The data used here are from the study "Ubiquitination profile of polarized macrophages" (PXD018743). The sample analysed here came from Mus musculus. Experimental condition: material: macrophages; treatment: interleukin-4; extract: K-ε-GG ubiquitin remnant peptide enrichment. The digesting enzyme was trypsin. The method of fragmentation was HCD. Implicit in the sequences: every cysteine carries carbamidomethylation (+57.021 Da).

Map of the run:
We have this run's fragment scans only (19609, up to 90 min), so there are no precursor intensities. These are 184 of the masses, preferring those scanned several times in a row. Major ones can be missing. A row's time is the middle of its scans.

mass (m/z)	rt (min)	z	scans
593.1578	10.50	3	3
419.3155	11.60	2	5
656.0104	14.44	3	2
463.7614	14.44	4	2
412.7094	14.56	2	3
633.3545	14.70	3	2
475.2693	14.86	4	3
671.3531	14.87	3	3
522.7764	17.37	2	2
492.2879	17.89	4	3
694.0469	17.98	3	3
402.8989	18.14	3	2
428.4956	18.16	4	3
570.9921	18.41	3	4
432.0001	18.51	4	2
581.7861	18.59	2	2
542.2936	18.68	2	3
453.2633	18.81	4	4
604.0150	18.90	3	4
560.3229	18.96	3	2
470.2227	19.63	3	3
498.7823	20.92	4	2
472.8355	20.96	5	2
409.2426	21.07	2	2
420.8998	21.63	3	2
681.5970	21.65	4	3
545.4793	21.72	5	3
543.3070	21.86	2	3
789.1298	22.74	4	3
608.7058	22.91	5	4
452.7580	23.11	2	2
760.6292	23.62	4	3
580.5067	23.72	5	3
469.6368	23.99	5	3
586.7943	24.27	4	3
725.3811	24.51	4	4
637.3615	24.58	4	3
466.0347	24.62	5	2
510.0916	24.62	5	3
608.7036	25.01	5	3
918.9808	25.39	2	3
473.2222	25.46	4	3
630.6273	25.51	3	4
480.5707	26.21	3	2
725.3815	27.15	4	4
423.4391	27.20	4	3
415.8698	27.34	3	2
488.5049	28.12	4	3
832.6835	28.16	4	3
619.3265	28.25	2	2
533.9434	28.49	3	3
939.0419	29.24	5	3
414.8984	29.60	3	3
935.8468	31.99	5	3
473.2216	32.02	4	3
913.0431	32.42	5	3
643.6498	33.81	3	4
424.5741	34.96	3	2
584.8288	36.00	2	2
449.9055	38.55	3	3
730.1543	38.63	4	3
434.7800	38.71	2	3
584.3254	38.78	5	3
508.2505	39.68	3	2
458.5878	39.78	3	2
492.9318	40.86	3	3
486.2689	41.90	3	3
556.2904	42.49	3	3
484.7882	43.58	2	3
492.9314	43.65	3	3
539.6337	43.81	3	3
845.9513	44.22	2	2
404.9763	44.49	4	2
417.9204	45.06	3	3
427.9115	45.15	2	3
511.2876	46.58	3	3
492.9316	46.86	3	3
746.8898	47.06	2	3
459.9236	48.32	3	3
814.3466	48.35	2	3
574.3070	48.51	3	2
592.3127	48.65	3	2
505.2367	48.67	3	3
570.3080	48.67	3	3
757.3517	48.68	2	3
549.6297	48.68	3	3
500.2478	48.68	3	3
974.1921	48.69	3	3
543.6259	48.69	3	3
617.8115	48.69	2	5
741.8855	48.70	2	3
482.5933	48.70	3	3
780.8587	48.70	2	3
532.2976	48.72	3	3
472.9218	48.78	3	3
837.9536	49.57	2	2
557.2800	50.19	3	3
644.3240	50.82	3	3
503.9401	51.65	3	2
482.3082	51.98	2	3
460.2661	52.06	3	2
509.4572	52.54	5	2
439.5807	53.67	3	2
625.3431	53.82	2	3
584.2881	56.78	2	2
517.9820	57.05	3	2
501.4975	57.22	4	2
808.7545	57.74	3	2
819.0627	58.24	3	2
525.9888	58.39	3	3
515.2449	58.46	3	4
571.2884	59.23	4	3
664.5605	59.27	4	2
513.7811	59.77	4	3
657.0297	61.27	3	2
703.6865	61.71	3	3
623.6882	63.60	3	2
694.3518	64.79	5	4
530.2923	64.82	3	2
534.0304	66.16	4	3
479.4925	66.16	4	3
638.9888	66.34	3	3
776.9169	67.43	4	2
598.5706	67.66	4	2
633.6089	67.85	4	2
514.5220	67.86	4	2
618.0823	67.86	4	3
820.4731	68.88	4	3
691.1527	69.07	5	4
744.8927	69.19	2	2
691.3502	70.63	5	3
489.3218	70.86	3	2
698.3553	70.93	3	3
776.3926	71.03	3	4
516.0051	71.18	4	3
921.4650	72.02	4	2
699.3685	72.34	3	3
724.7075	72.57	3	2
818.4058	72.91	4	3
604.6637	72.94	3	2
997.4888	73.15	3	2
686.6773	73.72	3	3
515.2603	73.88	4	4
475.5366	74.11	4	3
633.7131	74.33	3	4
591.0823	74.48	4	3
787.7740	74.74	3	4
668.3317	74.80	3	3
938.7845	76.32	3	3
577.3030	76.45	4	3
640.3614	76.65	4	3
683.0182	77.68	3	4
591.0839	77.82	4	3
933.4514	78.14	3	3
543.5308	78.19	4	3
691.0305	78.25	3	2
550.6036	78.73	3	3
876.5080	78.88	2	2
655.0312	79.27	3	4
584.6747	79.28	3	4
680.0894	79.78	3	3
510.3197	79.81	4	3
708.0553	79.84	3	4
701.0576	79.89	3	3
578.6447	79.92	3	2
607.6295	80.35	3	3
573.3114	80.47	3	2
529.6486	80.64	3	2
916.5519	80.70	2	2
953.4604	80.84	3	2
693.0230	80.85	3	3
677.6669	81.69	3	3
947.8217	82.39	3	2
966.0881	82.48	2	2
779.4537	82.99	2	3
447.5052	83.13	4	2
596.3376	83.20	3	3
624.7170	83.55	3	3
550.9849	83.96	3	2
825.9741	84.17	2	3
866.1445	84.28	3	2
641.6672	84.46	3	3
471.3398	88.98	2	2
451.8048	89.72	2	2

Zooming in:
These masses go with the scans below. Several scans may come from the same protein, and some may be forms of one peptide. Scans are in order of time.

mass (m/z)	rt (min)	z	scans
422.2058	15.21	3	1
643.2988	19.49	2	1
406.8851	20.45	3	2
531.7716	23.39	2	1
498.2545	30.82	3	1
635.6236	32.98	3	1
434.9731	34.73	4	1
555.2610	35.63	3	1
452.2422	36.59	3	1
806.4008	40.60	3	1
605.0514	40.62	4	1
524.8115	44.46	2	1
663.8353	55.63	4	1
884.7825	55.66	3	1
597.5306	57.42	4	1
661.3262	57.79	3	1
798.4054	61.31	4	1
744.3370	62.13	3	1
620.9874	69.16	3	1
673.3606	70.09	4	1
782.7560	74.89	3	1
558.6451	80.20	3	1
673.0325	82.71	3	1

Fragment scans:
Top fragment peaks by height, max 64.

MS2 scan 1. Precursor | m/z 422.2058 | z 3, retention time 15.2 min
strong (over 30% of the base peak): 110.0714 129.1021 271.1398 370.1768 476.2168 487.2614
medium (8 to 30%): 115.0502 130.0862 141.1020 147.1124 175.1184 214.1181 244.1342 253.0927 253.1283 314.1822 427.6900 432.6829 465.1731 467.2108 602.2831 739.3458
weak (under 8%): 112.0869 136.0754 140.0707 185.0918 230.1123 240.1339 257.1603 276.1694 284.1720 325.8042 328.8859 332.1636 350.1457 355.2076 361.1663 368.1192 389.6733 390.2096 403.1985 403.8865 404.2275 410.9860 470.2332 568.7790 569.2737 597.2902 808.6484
Leading candidate: AK[GG]PDHDPNTR
Posterior probability: 0.99
Source protein: 5'-3' exoribonuclease 1 (Xrn1, P97789)
Peak assignments:
mz,ion
110.0714,Imm-H
112.0869,Imm-R-17
175.1184,y1
244.1342,y4^2+
253.0927,internal DH
276.1694,y2
314.1822,b2
332.1636,b5^2+
350.1457,internal PDH
368.1192,internal DHD
370.1768,y6^2+
389.6733,b6^2+
390.2096,y3
427.6900,y7^2+
465.1731,internal PDHD
467.2108,y8-18^2+
470.2332,y4-17
476.2168,y8^2+
487.2614,y4
597.2902,y9^2+
602.2831,y5
739.3458,y6

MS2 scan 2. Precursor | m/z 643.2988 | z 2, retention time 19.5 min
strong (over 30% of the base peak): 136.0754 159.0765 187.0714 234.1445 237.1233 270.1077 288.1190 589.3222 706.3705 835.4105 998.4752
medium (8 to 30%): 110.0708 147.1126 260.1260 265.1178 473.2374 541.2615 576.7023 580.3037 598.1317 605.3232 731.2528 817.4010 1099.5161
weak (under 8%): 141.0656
Leading candidate: DATYETK[GG]ESK
Posterior probability: 0.99
Source protein: Cofilin-1 (Cfl1, P18760) (or a close relative)
Peak assignments:
mz,ion
136.0754,Imm-Y
147.1126,y1
159.0765,a2
187.0714,b2
234.1445,y2
237.1233,internal TY-28
260.1260,a3
265.1178,internal TY
270.1077,b3-18
288.1190,b3
473.2374,internal ETK[GG]
541.2615,y8-18^2+
605.3232,y4
706.3705,y5
817.4010,y6-18
835.4105,y6
998.4752,y7
1099.5161,y8

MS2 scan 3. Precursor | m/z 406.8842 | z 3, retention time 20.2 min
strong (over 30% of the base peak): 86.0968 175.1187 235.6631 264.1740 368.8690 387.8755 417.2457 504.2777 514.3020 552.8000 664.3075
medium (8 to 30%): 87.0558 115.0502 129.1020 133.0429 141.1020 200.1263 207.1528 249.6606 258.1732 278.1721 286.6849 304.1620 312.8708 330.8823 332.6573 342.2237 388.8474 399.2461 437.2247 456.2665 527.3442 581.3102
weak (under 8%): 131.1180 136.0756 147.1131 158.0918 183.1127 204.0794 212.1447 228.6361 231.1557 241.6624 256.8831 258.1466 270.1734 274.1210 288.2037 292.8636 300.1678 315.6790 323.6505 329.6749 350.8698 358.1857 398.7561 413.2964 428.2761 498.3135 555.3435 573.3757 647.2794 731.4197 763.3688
Leading candidate: RGK[GG]VCSLER
Posterior probability: 0.98
Source protein: Spermatogenesis-defective protein 39 homolog (Vipas39, Q8BGQ1)
Peak assignments:
mz,ion
86.0968,Imm-L/I
133.0429,Imm-C(cam)
158.0918,y1-17
175.1187,y1
228.6361,b3^2+
278.1721,b4^2+
304.1620,y2
323.6505,y5-18^2+
332.6573,y5^2+
358.1857,b5^2+
417.2457,y3
428.2761,a3
456.2665,b3
504.2777,y4
527.3442,a4
555.3435,b4
647.2794,y5-17
664.3075,y5
763.3688,y6

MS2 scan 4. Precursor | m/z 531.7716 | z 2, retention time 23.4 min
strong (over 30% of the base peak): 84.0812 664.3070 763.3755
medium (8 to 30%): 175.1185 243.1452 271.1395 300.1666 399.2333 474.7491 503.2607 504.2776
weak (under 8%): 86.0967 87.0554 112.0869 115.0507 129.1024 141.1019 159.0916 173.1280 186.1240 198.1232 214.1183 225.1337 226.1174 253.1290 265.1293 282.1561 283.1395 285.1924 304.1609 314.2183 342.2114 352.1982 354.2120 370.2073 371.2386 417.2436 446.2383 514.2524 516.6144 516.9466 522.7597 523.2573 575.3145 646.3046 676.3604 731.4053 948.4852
Compared with scan 3, the neutral mass is about 156.10 Da lighter. The peaks in common include scan 3's y1, y2, y3, y4, y5 and y6. Moved by the same mass: that scan's b3 to 300.1666 (b2 here), b4 to 399.2333 (b3 here).
Leading candidate: GK[GG]VCSLER
Posterior probability: 0.99
Source protein: Spermatogenesis-defective protein 39 homolog (Vipas39, Q8BGQ1)
Peak assignments:
mz,ion
86.0967,Imm-L/I
112.0869,Imm-R-17
175.1185,y1
282.1561,b2-18
283.1395,b2-17
300.1666,b2
304.1609,y2
314.2183,internal K[GG]V-28
342.2114,internal K[GG]V
371.2386,a3
399.2333,b3
417.2436,y3
503.2607,y7^2+
504.2776,y4
522.7597,prec-18^2+
523.2573,prec-17^2+
664.3070,y5
763.3755,y6

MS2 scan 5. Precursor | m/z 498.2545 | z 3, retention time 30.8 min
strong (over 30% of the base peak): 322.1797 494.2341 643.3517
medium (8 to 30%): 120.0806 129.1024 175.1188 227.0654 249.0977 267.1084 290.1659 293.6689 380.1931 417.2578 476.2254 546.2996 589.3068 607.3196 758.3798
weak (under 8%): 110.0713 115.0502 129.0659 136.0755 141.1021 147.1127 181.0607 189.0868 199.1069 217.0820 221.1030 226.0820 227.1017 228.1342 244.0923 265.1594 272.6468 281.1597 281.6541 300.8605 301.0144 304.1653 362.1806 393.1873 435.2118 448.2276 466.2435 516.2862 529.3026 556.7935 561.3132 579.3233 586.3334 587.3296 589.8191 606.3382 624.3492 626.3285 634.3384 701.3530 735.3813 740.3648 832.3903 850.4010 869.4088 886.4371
Leading candidate: EHLNIQDPEK[GG]R
Posterior probability: 0.99
Source protein: Spermatogenesis-defective protein 39 homolog (Vipas39, Q8BGQ1)
Peak assignments:
mz,ion
110.0713,Imm-H
175.1188,y1
199.1069,internal PE-28
227.1017,internal PE
228.1342,internal LN
244.0923,internal QD
249.0977,b2-18
267.1084,b2
304.1653,b5^2+
322.1797,y4^2+
362.1806,b3-18
380.1931,b3
417.2578,y2
435.2118,y6-17^2+
466.2435,a4
476.2254,b4-18
494.2341,b4
546.2996,y3
579.3233,a5
589.3068,b5-18
607.3196,b5
626.3285,y4-17
643.3517,y4
735.3813,b6
740.3648,y5-18
758.3798,y5
832.3903,b7-18
850.4010,b7
869.4088,y6-17
886.4371,y6

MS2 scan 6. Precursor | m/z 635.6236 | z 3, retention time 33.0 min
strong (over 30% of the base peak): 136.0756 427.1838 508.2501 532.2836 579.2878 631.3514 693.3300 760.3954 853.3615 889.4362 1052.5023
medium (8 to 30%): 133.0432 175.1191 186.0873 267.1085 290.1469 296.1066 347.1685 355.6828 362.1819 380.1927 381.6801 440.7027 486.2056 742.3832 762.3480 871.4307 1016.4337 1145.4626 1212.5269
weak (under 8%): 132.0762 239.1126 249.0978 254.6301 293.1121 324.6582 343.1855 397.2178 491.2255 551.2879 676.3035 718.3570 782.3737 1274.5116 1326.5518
Leading candidate: HELQANCYEEVK[GG]DR
Posterior probability: 0.99
Source protein: Cofilin-1 (Cfl1, P18760)
Peak assignments:
mz,ion
133.0432,Imm-C(cam)
136.0756,Imm-Y
175.1191,y1
186.0873,internal AN
239.1126,a2
249.0978,b2-18
254.6301,b4^2+
267.1085,b2
290.1469,y2
293.1121,internal YE
347.1685,b6^2+
362.1819,b3-18
380.1927,b3
427.1838,b7^2+
491.2255,b4-17
508.2501,b4
532.2836,y3
579.2878,b5
631.3514,y4
676.3035,b6-17
693.3300,b6
742.3832,y5-18
760.3954,y5
853.3615,b7
871.4307,y6-18
889.4362,y6
1016.4337,b8
1052.5023,y7
1145.4626,b9
1212.5269,y8
1274.5116,b10

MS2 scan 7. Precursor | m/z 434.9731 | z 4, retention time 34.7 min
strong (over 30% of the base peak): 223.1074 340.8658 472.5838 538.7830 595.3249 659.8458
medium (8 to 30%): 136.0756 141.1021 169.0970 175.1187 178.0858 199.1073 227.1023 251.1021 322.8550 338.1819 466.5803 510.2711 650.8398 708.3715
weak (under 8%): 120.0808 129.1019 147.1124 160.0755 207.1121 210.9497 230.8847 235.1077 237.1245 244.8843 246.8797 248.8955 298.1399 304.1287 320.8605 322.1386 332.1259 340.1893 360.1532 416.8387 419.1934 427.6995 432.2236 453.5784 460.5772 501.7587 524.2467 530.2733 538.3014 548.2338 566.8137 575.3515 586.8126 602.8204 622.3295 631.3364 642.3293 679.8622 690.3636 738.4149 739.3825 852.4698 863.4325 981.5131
Leading candidate: SYAPELGRPK[GG]GEYR
Posterior probability: 0.99
Source protein: Spermatogenesis-defective protein 39 homolog (Vipas39, Q8BGQ1)
Peak assignments:
mz,ion
136.0756,Imm-Y
141.1021,internal AP-28
169.0970,internal AP
175.1187,y1
199.1073,internal PE-28
207.1121,internal YA-28
223.1074,a2
227.1023,internal PE
235.1077,internal YA
251.1021,b2
298.1399,internal APE
304.1287,b3-18
322.1386,b3
338.1819,y2
419.1934,b4
432.2236,y6^2+
472.5838,y11^3+
501.7587,y7-17^2+
510.2711,y7^2+
524.2467,y4
530.2733,y8-17^2+
538.7830,y8^2+
548.2338,b5
586.8126,y9-17^2+
595.3249,y9^2+
650.8398,y10-18^2+
659.8458,y10^2+
708.3715,y11^2+
863.4325,y6

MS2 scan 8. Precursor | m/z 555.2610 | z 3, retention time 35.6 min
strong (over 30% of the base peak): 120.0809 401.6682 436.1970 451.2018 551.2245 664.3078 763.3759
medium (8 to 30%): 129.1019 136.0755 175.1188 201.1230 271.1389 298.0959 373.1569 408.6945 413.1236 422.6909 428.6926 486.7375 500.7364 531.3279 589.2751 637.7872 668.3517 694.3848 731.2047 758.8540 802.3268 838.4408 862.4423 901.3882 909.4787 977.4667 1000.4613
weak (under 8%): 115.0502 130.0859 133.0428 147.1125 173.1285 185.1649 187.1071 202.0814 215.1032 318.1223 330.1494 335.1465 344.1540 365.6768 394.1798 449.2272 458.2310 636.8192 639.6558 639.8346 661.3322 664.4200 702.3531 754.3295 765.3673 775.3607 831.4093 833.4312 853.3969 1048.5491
Leading candidate: FK[GG]CHDVVIDTCR
Posterior probability: 0.99
Source protein: Spermatogenesis-defective protein 39 homolog (Vipas39, Q8BGQ1)
Peak assignments:
mz,ion
120.0809,Imm-F
133.0428,Imm-C(cam)
175.1188,y1
187.1071,internal DV-28
215.1032,internal DV
298.0959,internal CH
318.1223,y2-17
335.1465,y2
344.1540,b4^2+
401.6682,b5^2+
413.1236,internal CHD
436.1970,y3
451.2018,b6^2+
500.7364,b7^2+
551.2245,y4
637.7872,y10^2+
664.3078,y5
758.8540,y11^2+
763.3759,y6
802.3268,b5
862.4423,y7
901.3882,b6
977.4667,y8
1000.4613,b7

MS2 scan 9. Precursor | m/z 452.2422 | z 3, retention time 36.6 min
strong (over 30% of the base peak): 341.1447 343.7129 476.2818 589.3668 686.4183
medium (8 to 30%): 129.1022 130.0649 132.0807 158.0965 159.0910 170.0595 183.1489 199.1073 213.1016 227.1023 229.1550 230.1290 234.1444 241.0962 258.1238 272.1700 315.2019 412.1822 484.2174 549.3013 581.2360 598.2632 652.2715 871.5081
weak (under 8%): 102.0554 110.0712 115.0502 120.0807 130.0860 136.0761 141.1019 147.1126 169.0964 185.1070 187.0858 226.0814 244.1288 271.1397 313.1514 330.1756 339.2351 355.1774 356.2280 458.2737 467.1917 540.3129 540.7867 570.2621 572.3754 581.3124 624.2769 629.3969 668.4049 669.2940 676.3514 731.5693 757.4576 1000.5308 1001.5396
Leading candidate: WAPENAPLK[GG]SK
Posterior probability: 0.99
Source protein: Cofilin-1 (Cfl1, P18760)
Peak assignments:
mz,ion
102.0554,Imm-E
129.1022,y1-18
130.0860,y1-17
141.1019,internal AP-28
147.1126,y1
159.0910,Imm-W
169.0964,internal AP
199.1073,internal PE-28
227.1023,internal PE
230.1290,a2
234.1444,y2
258.1238,b2
330.1756,internal K[GG]S
341.1447,internal PEN
343.7129,y5^2+
355.1774,b3
356.2280,internal LK[GG]
412.1822,internal APEN
458.2737,y3-18
476.2818,y3
484.2174,b4
540.3129,internal PLK[GG]S
540.7867,y9-17^2+
549.3013,y9^2+
570.2621,a5
581.2360,b5-17
589.3668,y4
598.2632,b5
652.2715,b6-17
668.4049,y5-18
669.2940,b6
686.4183,y5
757.4576,y6
871.5081,y7
1000.5308,y8
1001.5396,y8 isotope

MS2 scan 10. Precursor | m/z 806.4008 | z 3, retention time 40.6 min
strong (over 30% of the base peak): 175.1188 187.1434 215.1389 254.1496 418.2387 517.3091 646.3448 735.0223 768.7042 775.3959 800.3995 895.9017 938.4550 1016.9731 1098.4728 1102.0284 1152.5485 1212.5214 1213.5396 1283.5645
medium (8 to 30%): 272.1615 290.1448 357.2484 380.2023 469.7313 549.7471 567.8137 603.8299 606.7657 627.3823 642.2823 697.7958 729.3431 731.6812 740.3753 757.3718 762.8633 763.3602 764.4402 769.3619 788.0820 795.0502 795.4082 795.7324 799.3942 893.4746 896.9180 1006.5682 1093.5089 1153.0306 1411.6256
Leading candidate: LTGIK[GG]HELQANCYEEVKDR
Posterior probability: 0.99
Source protein: Cofilin-1 (Cfl1, P18760)
Peak assignments:
mz,ion
175.1188,y1
187.1434,a2
215.1389,b2
254.1496,b3-18
272.1615,b3
290.1448,y2
380.2023,internal K[GG]H
418.2387,y3
469.7313,y7^2+
517.3091,y4
549.7471,y8^2+
567.8137,b9^2+
606.7657,y9^2+
627.3823,b5
642.2823,y10^2+
646.3448,y5
697.7958,y11-17^2+
735.0223,y17^3+
740.3753,b12^2+
757.3718,y6-18
762.8633,y12^2+
764.4402,b6
768.7042,y18^3+
775.3959,y6
800.3995,prec-18^3+
893.4746,b7
895.9017,y14^2+
938.4550,y7
1006.5682,b8
1016.9731,y15^2+
1093.5089,y17-17^2+
1098.4728,y8
1102.0284,y17^2+
1152.5485,y18^2+
1212.5214,y9
1283.5645,y10
1411.6256,y11

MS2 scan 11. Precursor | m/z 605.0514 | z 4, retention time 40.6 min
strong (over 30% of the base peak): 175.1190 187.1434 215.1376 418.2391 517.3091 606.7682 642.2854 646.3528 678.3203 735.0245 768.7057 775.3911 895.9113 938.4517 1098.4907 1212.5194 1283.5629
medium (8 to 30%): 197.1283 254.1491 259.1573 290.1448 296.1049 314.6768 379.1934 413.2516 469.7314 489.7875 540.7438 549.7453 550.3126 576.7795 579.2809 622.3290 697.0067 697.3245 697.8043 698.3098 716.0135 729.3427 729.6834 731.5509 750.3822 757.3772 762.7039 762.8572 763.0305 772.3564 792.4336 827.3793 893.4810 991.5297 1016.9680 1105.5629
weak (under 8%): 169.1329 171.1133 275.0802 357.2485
Same neutral mass as scan 10, in a different charge state and at about the same time. Shared peaks include that scan's y9^2+, y10, y10^2+, y12^2+, y14^2+, y15^2+, y17^3+ and y18^3+.
Leading candidate: LTGIK[GG]HELQANCYEEVKDR
Posterior probability: 0.99
Source protein: Cofilin-1 (Cfl1, P18760)
Peak assignments:
mz,ion
171.1133,internal GI
175.1190,y1
187.1434,a2
197.1283,b2-18
215.1376,b2
254.1491,b3-18
259.1573,y4^2+
275.0802,internal NC
290.1448,y2
314.6768,y5-18^2+
379.1934,y6-18^2+
413.2516,internal GIK[GG]
418.2391,y3
469.7314,y7^2+
517.3091,y4
540.7438,y8-18^2+
549.7453,y8^2+
576.7795,y18^4+
606.7682,y9^2+
622.3290,internal IK[GG]HE
642.2854,y10^2+
646.3528,y5
678.3203,y15^3+
697.8043,y11-17^2+
698.3098,y11-17^2+ isotope
716.0135,y16^3+
735.0245,y17^3+
757.3772,y6-18
762.8572,y12^2+
768.7057,y18^3+
775.3911,y6
827.3793,y13^2+
893.4810,b7
895.9113,y14^2+
938.4517,y7
1016.9680,y15^2+
1098.4907,y8
1212.5194,y9
1283.5629,y10

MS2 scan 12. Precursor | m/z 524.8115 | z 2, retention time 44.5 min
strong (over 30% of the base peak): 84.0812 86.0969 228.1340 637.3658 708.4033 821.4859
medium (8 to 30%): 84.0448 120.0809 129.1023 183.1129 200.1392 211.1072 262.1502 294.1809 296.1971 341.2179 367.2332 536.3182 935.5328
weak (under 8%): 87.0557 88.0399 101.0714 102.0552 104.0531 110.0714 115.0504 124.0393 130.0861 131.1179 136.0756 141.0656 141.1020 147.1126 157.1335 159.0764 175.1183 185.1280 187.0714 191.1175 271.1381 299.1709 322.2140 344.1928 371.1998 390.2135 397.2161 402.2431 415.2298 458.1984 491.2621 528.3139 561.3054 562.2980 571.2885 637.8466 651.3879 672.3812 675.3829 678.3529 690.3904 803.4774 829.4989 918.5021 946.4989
Leading candidate: LNLATK[GG]FK
Posterior probability: 0.99
Source protein: Spermatogenesis-defective protein 39 homolog (Vipas39, Q8BGQ1)
Peak assignments:
mz,ion
84.0812,Imm-K-17
86.0969,Imm-L/I
87.0557,Imm-N
120.0809,Imm-F
129.1023,y1-18
130.0861,y1-17
147.1126,y1
157.1335,internal LA-28
185.1280,internal LA
200.1392,a2
211.1072,b2-17
228.1340,b2
294.1809,y2
299.1709,internal NLA
341.2179,b3
344.1928,internal TK[GG]
390.2135,internal K[GG]F
397.2161,internal ATK[GG]-18
402.2431,y6-18^2+
415.2298,internal ATK[GG]
491.2621,internal TK[GG]F
528.3139,internal LATK[GG]
536.3182,y3
562.2980,internal ATK[GG]F
637.3658,y4
690.3904,y5-18
708.4033,y5
803.4774,y6-18
821.4859,y6
918.5021,y7-17
935.5328,y7

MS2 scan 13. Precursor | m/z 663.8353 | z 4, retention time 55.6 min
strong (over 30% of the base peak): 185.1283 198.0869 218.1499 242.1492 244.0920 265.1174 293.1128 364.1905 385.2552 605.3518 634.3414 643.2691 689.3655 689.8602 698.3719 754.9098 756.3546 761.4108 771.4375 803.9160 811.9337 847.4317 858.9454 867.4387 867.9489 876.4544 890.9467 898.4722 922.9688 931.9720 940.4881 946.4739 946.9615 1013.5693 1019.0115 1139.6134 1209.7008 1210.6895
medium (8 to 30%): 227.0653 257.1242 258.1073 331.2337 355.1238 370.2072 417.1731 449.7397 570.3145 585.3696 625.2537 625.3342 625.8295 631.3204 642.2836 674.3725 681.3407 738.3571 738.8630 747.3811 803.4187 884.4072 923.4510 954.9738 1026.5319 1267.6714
Leading candidate: QDSSK[GG]LQENLQQLQHSTNQLAK
Posterior probability: 0.90
Source protein: Syntaxin-12 (Stx12, Q9ER00)
Peak assignments:
mz,ion
185.1283,internal LA
218.1499,y2
227.0653,b2-17
242.1492,internal LQ
244.0920,b2
257.1242,internal QQ
258.1073,internal QE
331.2337,y3
370.2072,internal LQQ
449.7397,y8^2+
570.3145,y10^2+
625.3342,y11-18^2+
625.8295,y11-17^2+
631.3204,b15^3+
634.3414,y11^2+
642.2836,b5-18
643.2691,b5-17
674.3725,y6
689.3655,y12-18^2+
689.8602,y12-17^2+
698.3719,y12^2+
754.9098,y13^2+
756.3546,b6-17
761.4108,y7
803.4187,y14-17^2+
803.9160,y14-17^2+ isotope
811.9337,y14^2+
867.4387,y15-18^2+
867.9489,y15-17^2+
876.4544,y15^2+
884.4072,b7-17
898.4722,y8
931.9720,y16-17^2+
940.4881,y16^2+
946.4739,b15^2+
1026.5319,y9
1139.6134,y10
1267.6714,y11

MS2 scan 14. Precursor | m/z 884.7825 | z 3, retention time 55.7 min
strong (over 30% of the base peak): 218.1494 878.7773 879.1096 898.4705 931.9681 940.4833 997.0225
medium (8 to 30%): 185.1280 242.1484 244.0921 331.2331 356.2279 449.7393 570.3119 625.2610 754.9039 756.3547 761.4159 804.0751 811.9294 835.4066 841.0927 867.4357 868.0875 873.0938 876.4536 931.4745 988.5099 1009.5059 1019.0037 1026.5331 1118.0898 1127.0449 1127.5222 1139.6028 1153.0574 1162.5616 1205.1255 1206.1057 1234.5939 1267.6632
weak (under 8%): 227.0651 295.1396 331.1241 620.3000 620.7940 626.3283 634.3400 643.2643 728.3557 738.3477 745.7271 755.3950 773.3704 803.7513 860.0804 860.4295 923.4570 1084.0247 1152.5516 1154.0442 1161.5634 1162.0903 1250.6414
The same neutral mass as scan 13, in a different charge state and at about the same time. The peaks in common include scan 13's y10, y10^2+, y11, y11^2+, y13^2+, y14^2+, y15^2+ and y16^2+.
Leading candidate: QDSSK[GG]LQENLQQLQHSTNQLAK
Posterior probability: 0.99
Source protein: Syntaxin-12 (Stx12, Q9ER00)
Peak assignments:
mz,ion
185.1280,internal LA
218.1494,y2
227.0651,b2-17
242.1484,internal LQ
244.0921,b2
331.1241,b3
331.2331,y3
356.2279,internal K[GG]L
449.7393,y8^2+
570.3119,y10^2+
620.3000,b10-18^2+
620.7940,b10-17^2+
634.3400,y11^2+
643.2643,b5-17
754.9039,y13^2+
756.3547,b6-17
761.4159,y7
773.3704,b6
803.7513,y20^3+
811.9294,y14^2+
876.4536,y15^2+
878.7773,prec-18^3+
879.1096,prec-17^3+
898.4705,y8
931.4745,y16-18^2+
931.9681,y16-17^2+
940.4833,y16^2+
988.5099,y17-17^2+
997.0225,y17^2+
1009.5059,y9-17
1026.5331,y9
1118.0898,y18^2+
1139.6028,y10
1152.5516,b19-18^2+
1153.0574,b19-18^2+ isotope
1161.5634,b19^2+
1205.1255,y20^2+
1250.6414,y11-17
1267.6632,y11

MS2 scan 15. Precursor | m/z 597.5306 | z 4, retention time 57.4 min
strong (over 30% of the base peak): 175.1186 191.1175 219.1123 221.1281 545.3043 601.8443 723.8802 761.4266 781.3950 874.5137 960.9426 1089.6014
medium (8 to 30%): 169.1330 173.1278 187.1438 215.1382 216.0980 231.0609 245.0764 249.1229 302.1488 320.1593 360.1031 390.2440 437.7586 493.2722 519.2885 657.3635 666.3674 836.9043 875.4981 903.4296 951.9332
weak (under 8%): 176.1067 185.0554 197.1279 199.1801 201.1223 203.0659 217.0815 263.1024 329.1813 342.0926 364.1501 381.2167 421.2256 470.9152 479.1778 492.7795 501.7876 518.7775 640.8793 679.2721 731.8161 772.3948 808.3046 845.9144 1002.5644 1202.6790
Leading candidate: AFTFDDEDDELSQLK[GG]ESKR
Posterior probability: 0.99
Source protein: Spermatogenesis-defective protein 39 homolog (Vipas39, Q8BGQ1)
Peak assignments:
mz,ion
173.1278,internal LS-28
175.1186,y1
191.1175,a2
201.1223,internal LS
203.0659,internal DD-28
216.0980,internal SQ
217.0815,internal ES
219.1123,b2
221.1281,internal FT-28
231.0609,internal DD
245.0764,internal DE
249.1229,internal FT
263.1024,internal FD
302.1488,b3-18
320.1593,b3
329.1813,internal LSQ
342.0926,internal DDE-18
360.1031,internal DDE
364.1501,internal TFD
381.2167,y5^2+
390.2440,y3
437.7586,y6^2+
479.1778,internal TFDD
492.7795,y7-18^2+
493.2722,y7-17^2+
501.7876,y7^2+
519.2885,y4
545.3043,y8^2+
601.8443,y9^2+
657.3635,y10-18^2+
666.3674,y10^2+
679.2721,b6-18
723.8802,y11^2+
761.4266,y5
772.3948,y12-18^2+
781.3950,y12^2+
836.9043,y13-18^2+
845.9144,y13^2+
874.5137,y6
903.4296,y14^2+
951.9332,y15-18^2+
960.9426,y15^2+
1002.5644,y7
1089.6014,y8
1202.6790,y9

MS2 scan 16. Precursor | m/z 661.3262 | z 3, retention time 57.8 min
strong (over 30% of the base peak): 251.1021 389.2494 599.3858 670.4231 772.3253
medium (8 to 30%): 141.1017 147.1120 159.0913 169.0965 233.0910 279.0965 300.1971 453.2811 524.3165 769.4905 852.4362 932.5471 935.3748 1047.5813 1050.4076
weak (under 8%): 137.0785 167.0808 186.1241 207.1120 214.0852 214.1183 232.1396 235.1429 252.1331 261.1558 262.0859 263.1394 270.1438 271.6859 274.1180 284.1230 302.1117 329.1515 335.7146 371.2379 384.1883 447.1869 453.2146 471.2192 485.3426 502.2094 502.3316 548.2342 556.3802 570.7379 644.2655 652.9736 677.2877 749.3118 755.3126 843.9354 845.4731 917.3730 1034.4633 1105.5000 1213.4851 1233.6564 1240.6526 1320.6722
Leading candidate: YDPATNSWDYVAPLK[GG]K
Posterior probability: 0.99
Source protein: Kelch-like protein 22 (Klhl22, Q99JN2)
Peak assignments:
mz,ion
141.1017,internal PA-28
147.1120,y1
159.0913,Imm-W
169.0965,internal PA
235.1429,internal YV-28
251.1021,a2
252.1331,internal PAT-18
263.1394,internal YV
270.1438,internal PAT
274.1180,internal SW
279.0965,b2
284.1230,internal DPA
300.1971,y4^2+
302.1117,internal WD
335.7146,y5^2+
371.2379,y2-18
384.1883,internal PATN
389.2494,y2
447.1869,b4
453.2811,internal PLK[GG]
471.2192,internal PATNS
502.3316,y3
524.3165,internal APLK[GG]
548.2342,b5
599.3858,y4
644.2655,b6-18
670.4231,y5
749.3118,b7
769.4905,y6
843.9354,y14-17^2+
852.4362,y14^2+
917.3730,b8-18
932.5471,y7
935.3748,b8
1047.5813,y8
1050.4076,b9
1213.4851,b10
1233.6564,y9
1320.6722,y10

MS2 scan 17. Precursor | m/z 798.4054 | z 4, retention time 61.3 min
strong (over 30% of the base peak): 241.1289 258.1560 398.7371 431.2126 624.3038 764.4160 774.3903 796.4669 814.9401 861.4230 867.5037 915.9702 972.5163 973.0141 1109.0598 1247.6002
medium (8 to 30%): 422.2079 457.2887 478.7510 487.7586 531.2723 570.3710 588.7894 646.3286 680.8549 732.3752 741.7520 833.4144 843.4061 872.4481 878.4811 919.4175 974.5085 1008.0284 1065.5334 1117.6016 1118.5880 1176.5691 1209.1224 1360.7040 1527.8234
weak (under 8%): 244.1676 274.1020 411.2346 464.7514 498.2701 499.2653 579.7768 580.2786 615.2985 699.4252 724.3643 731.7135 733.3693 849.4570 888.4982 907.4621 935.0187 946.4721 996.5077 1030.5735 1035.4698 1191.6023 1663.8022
Leading candidate: TRPGSFQSLSDALSDTPAK[GG]SYAPELGRPK
Posterior probability: 0.99
Source protein: Spermatogenesis-defective protein 39 homolog (Vipas39, Q8BGQ1)
Peak assignments:
mz,ion
241.1289,b2-17
244.1676,y2
258.1560,b2
274.1020,internal SDA
398.7371,y7^2+
411.2346,internal PAK[GG]
422.2079,b8-18^2+
431.2126,b8^2+
457.2887,y4
478.7510,b9-18^2+
487.7586,b9^2+
498.2701,internal PAK[GG]S
499.2653,b5
531.2723,b10^2+
570.3710,y5
579.7768,b11-18^2+
580.2786,b11-17^2+
588.7894,b11^2+
615.2985,b12-18^2+
624.3038,b12^2+
646.3286,b6
680.8549,b13^2+
699.4252,y6
724.3643,b14^2+
764.4160,y13^2+
774.3903,b7
796.4669,y7
814.9401,y14^2+
843.4061,b8-18
861.4230,b8
867.5037,y8
872.4481,y15^2+
907.4621,y16-17^2+
915.9702,y16^2+
972.5163,y17^2+
973.0141,y17^2+ isotope
974.5085,b9
1008.0284,y18^2+
1030.5735,y9
1065.5334,y19^2+
1109.0598,y20^2+
1117.6016,y10
1176.5691,b11
1209.1224,y22^2+
1247.6002,b12
1360.7040,b13
1527.8234,y13
1663.8022,b16

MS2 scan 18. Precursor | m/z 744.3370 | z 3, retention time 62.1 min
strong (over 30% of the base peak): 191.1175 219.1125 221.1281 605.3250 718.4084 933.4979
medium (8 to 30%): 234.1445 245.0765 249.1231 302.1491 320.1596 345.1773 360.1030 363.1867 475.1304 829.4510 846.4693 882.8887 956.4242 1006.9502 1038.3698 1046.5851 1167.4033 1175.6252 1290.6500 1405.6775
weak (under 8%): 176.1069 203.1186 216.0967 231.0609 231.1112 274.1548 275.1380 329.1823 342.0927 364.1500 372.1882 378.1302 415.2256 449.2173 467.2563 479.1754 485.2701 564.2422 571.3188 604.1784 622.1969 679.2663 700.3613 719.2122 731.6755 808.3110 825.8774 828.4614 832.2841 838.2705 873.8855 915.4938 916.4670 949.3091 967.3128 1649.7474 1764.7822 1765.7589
Against scan 15, the neutral mass is about 156.10 Da lighter. Shared peaks include scan 15's b2 and b3. Moved by the same mass: that scan's y3 to 234.1445 (y2 here), y4 to 363.1867 (y3 here), y5 to 605.3250 (y4 here), y6 to 718.4084 (y5 here), y7 to 846.4693 (y6 here).
Leading candidate: AFTFDDEDDELSQLK[GG]ESK
Posterior probability: 0.99
Source protein: Spermatogenesis-defective protein 39 homolog (Vipas39, Q8BGQ1)
Peak assignments:
mz,ion
191.1175,a2
216.0967,internal SQ
219.1125,b2
221.1281,internal FT-28
231.0609,internal DD
231.1112,internal FT-18
234.1445,y2
245.0765,internal DE
249.1231,internal FT
302.1491,b3-18
320.1596,b3
329.1823,internal LSQ
342.0927,internal DDE-18
345.1773,y3-18
360.1030,internal DDE
363.1867,y3
364.1500,internal TFD
372.1882,internal K[GG]E
378.1302,internal FDD
415.2256,y6-17^2+
449.2173,b4-18
467.2563,y7^2+
475.1304,internal DDED
479.1754,internal TFDD
485.2701,internal LK[GG]E
564.2422,b5-18
571.3188,internal SQLK[GG]
605.3250,y4
679.2663,b6-18
718.4084,y5
808.3110,b7-18
828.4614,y6-18
846.4693,y6
873.8855,y14-18^2+
882.8887,y14^2+
915.4938,y7-18
916.4670,y7-17
933.4979,y7
956.4242,y15^2+
1006.9502,y16^2+
1038.3698,b9-18
1046.5851,y8
1167.4033,b10-18
1175.6252,y9
1290.6500,y10
1405.6775,y11
1649.7474,y13
1764.7822,y14

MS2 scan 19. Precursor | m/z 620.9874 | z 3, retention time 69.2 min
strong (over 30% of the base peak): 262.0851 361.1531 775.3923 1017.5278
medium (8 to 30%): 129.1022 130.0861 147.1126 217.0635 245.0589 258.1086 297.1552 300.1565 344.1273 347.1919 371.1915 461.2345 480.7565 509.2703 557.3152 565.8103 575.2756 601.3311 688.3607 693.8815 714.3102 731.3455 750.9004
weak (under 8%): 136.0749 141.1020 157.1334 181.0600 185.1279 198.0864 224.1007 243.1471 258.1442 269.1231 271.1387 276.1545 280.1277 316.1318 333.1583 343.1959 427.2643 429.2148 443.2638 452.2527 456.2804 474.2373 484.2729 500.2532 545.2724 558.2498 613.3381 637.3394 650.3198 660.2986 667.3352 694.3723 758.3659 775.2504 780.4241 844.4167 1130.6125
Leading candidate: M[Oxidation]NVLADALK[GG]SINNAEK
Posterior probability: 0.99
Source protein: Small ribosomal subunit protein uS8 (Rps15a, P62245)
Peak assignments:
mz,ion
129.1022,y1-18
130.0861,y1-17
147.1126,y1
157.1334,internal LA-28
185.1279,internal LA
198.0864,b2-64
245.0589,b2-17
258.1086,internal ADA
258.1442,y2-18
262.0851,b2
276.1545,y2
297.1552,b3-64
300.1565,internal LAD
333.1583,a3
344.1273,b3-17
347.1919,y3
361.1531,b3
371.1915,internal LADA
427.2643,internal ALK[GG]
461.2345,y4
474.2373,b4
509.2703,y8^2+
545.2724,b5
558.2498,y5-17
565.8103,y9^2+
575.2756,y5
601.3311,y10^2+
660.2986,b6
667.3352,b7-64
688.3607,y6
714.3102,b7-17
750.9004,y13^2+
758.3659,y7-17
775.3923,y7
780.4241,b8-64
844.4167,b8
1017.5278,y8
1130.6125,y9

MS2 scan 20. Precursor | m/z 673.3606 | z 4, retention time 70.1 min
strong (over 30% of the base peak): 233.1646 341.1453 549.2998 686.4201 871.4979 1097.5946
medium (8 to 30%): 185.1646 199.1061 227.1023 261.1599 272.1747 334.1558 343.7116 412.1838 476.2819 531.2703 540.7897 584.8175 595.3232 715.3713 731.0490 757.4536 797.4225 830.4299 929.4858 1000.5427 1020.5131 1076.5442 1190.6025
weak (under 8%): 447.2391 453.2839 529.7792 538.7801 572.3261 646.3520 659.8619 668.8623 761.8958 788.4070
Compared with scan 9, the neutral mass is about 1335.71 Da heavier. Recurring here: that scan's y3, y5, y5^2+, y6, y7, y8 and y9^2+.
Leading candidate: ESKKEDLVFIFWAPENAPLK[GG]SK
Posterior probability: 0.98
Source protein: Cofilin-1 (Cfl1, P18760)
Peak assignments:
mz,ion
199.1061,internal PE-28
227.1023,internal PE
233.1646,internal FI-28
261.1599,internal FI
334.1558,internal FW
341.1453,internal PEN
343.7116,y5^2+
412.1838,internal APEN
447.2391,internal IFW
453.2839,internal PLK[GG]
476.2819,y3
529.7792,b9-18^2+
538.7801,b9^2+
540.7897,y9-17^2+
549.2998,y9^2+
584.8175,y10^2+
595.3232,b10^2+
659.8619,b11-18^2+
668.8623,b11^2+
686.4201,y5
757.4536,y6
761.8958,b12^2+
788.4070,b13-18^2+
797.4225,b13^2+
830.4299,b7
871.4979,y7
929.4858,b8
1000.5427,y8
1076.5442,b9
1097.5946,y9

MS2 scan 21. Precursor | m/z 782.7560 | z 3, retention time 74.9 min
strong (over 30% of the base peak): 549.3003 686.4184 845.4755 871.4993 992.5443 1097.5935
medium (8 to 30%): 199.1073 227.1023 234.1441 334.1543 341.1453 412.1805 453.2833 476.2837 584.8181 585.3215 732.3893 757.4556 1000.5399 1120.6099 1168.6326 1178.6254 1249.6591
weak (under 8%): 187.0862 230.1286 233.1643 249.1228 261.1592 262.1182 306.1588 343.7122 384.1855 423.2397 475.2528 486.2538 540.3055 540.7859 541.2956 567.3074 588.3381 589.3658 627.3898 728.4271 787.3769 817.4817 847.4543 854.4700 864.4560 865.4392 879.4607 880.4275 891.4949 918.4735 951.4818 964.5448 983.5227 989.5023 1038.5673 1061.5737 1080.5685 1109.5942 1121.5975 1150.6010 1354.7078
Relative to scan 20, this peptide measures about 344.17 Da lighter. Recurring here: scan 20's y5, y5^2+, y6, y7, y8, y9, y9^2+ and y10^2+. Moved by the same mass, divided by the ion's charge: scan 20's b7 to 486.2538 (b4 here), b8 to 585.3215 (b5 here), b9 to 732.3893 (b6 here), b10^2+ to 423.2397 (b7^2+ here).
Leading candidate: KEDLVFIFWAPENAPLK[GG]SK
Posterior probability: 0.98
Source protein: Cofilin-1 (Cfl1, P18760)
Peak assignments:
mz,ion
199.1073,internal PE-28
227.1023,internal PE
230.1286,y3-17^2+
233.1643,internal FI-28
234.1441,y2
261.1592,internal FI
306.1588,internal FW-28
334.1543,internal FW
341.1453,internal PEN
343.7122,y5^2+
412.1805,internal APEN
423.2397,b7^2+
453.2833,internal PLK[GG]
475.2528,internal DLVF
476.2837,y3
486.2538,b4
540.7859,y9-17^2+
549.3003,y9^2+
567.3074,b5-18
584.8181,y10^2+
585.3215,b5
589.3658,y4
686.4184,y5
732.3893,b6
757.4556,y6
817.4817,a7
845.4755,b7
854.4700,y7-17
871.4993,y7
964.5448,a8
983.5227,y8-17
992.5443,b8
1000.5399,y8
1080.5685,y9-17
1097.5935,y9
1168.6326,y10
1178.6254,b9
1249.6591,b10
1354.7078,y11

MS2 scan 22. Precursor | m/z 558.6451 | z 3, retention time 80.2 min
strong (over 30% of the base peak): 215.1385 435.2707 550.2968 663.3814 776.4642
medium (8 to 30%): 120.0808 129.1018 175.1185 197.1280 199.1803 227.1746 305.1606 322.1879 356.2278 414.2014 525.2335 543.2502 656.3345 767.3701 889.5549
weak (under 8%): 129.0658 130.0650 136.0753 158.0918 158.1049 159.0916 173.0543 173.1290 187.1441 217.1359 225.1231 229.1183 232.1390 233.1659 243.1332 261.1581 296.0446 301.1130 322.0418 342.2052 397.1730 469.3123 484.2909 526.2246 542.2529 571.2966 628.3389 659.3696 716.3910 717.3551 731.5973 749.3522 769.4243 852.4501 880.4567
Leading candidate: EIGDQK[GG]LLLDLFR
Posterior probability: 0.99
Source protein: Spermatogenesis-defective protein 39 homolog (Vipas39, Q8BGQ1)
Peak assignments:
mz,ion
120.0808,Imm-F
158.0918,y1-17
173.0543,internal GD
175.1185,y1
199.1803,internal LL-28
215.1385,a2
225.1231,b2-18
227.1746,internal LL
229.1183,internal LD
233.1659,internal LF-28
243.1332,b2
261.1581,internal LF
301.1130,internal GDQ
305.1606,y2-17
322.1879,y2
356.2278,internal K[GG]L
397.1730,b4-18
435.2707,y3
469.3123,internal K[GG]LL
525.2335,b5-18
543.2502,internal GDQK[GG]
550.2968,y4
663.3814,y5
767.3701,b6-18
776.4642,y6
880.4567,b7-18
889.5549,y7

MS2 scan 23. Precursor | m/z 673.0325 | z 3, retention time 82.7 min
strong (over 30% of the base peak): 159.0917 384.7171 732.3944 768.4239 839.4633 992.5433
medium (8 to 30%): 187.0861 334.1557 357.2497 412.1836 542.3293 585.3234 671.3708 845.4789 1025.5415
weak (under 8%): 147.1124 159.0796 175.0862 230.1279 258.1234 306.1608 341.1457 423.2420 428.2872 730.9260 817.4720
Compared with scan 21, this peptide measures about 329.17 Da lighter. The peaks in common include scan 21's b5, b6, b7, b7^2+ and b8. Shifted by that mass: scan 21's y3 to 147.1124 (y1 here), y5 to 357.2497 (y3 here), y6 to 428.2872 (y4 here), y7 to 542.3293 (y5 here), y8 to 671.3708 (y6 here).
Leading candidate: KEDLVFIFWAPENAPLK
Posterior probability: 0.99
Source protein: Cofilin-1 (Cfl1, P18760)
Peak assignments:
mz,ion
147.1124,y1
159.0917,Imm-W
230.1279,internal WA-28
258.1234,internal WA
306.1608,internal FW-28
334.1557,internal FW
341.1457,internal PEN
357.2497,y3
384.7171,y7^2+
412.1836,internal APEN
423.2420,b7^2+
428.2872,y4
542.3293,y5
585.3234,b5
671.3708,y6
732.3944,b6
768.4239,y7
839.4633,y8
845.4789,b7
992.5433,b8
1025.5415,y9

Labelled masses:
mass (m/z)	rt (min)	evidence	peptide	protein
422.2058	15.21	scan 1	AK[GG]PDHDPNTR	Xrn1
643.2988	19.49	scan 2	DATYETK[GG]ESK	Cfl1 (or a close relative)
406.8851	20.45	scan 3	RGK[GG]VCSLER	Vipas39
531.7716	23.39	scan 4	GK[GG]VCSLER	Vipas39
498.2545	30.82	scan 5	EHLNIQDPEK[GG]R	Vipas39
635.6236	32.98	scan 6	HELQANCYEEVK[GG]DR	Cfl1
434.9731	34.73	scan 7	SYAPELGRPK[GG]GEYR	Vipas39
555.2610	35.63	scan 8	FK[GG]CHDVVIDTCR	Vipas39
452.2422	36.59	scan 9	WAPENAPLK[GG]SK	Cfl1
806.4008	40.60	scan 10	LTGIK[GG]HELQANCYEEVKDR	Cfl1
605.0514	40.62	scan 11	LTGIK[GG]HELQANCYEEVKDR	Cfl1
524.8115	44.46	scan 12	LNLATK[GG]FK	Vipas39
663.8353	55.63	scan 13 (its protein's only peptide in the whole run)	QDSSK[GG]LQENLQQLQHSTNQLAK	Stx12 (rests on one peptide)
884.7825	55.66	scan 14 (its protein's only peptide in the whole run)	QDSSK[GG]LQENLQQLQHSTNQLAK	Stx12 (rests on one peptide)
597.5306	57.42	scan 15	AFTFDDEDDELSQLK[GG]ESKR	Vipas39
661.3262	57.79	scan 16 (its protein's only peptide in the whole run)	YDPATNSWDYVAPLK[GG]K	Klhl22 (rests on one peptide)
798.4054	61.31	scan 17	TRPGSFQSLSDALSDTPAK[GG]SYAPELGRPK	Vipas39
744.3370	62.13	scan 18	AFTFDDEDDELSQLK[GG]ESK	Vipas39
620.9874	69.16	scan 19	M[Oxidation]NVLADALK[GG]SINNAEK	Rps15a
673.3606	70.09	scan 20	ESKKEDLVFIFWAPENAPLK[GG]SK	Cfl1
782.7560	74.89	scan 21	KEDLVFIFWAPENAPLK[GG]SK	Cfl1
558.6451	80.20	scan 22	EIGDQK[GG]LLLDLFR	Vipas39
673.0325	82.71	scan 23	KEDLVFIFWAPENAPLK	Cfl1

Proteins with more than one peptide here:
- Scans 2, 6, 9, 10, 11, 20, 21 and 23: 7 peptides of Cofilin-1 (Cfl1, P18760). These scans cover residues 86-114 and 128-146 of its 166 residues. 1 of the peptides could also come from a close relative.
- Scans 3, 4, 5, 7, 8, 12, 15, 17, 18 and 22: 10 peptides of Spermatogenesis-defective protein 39 homolog (Vipas39, Q8BGQ1). These scans cover residues 19-37, 115-147, 164-172, 231-243, 258-268 and 436-453 of its 491 residues.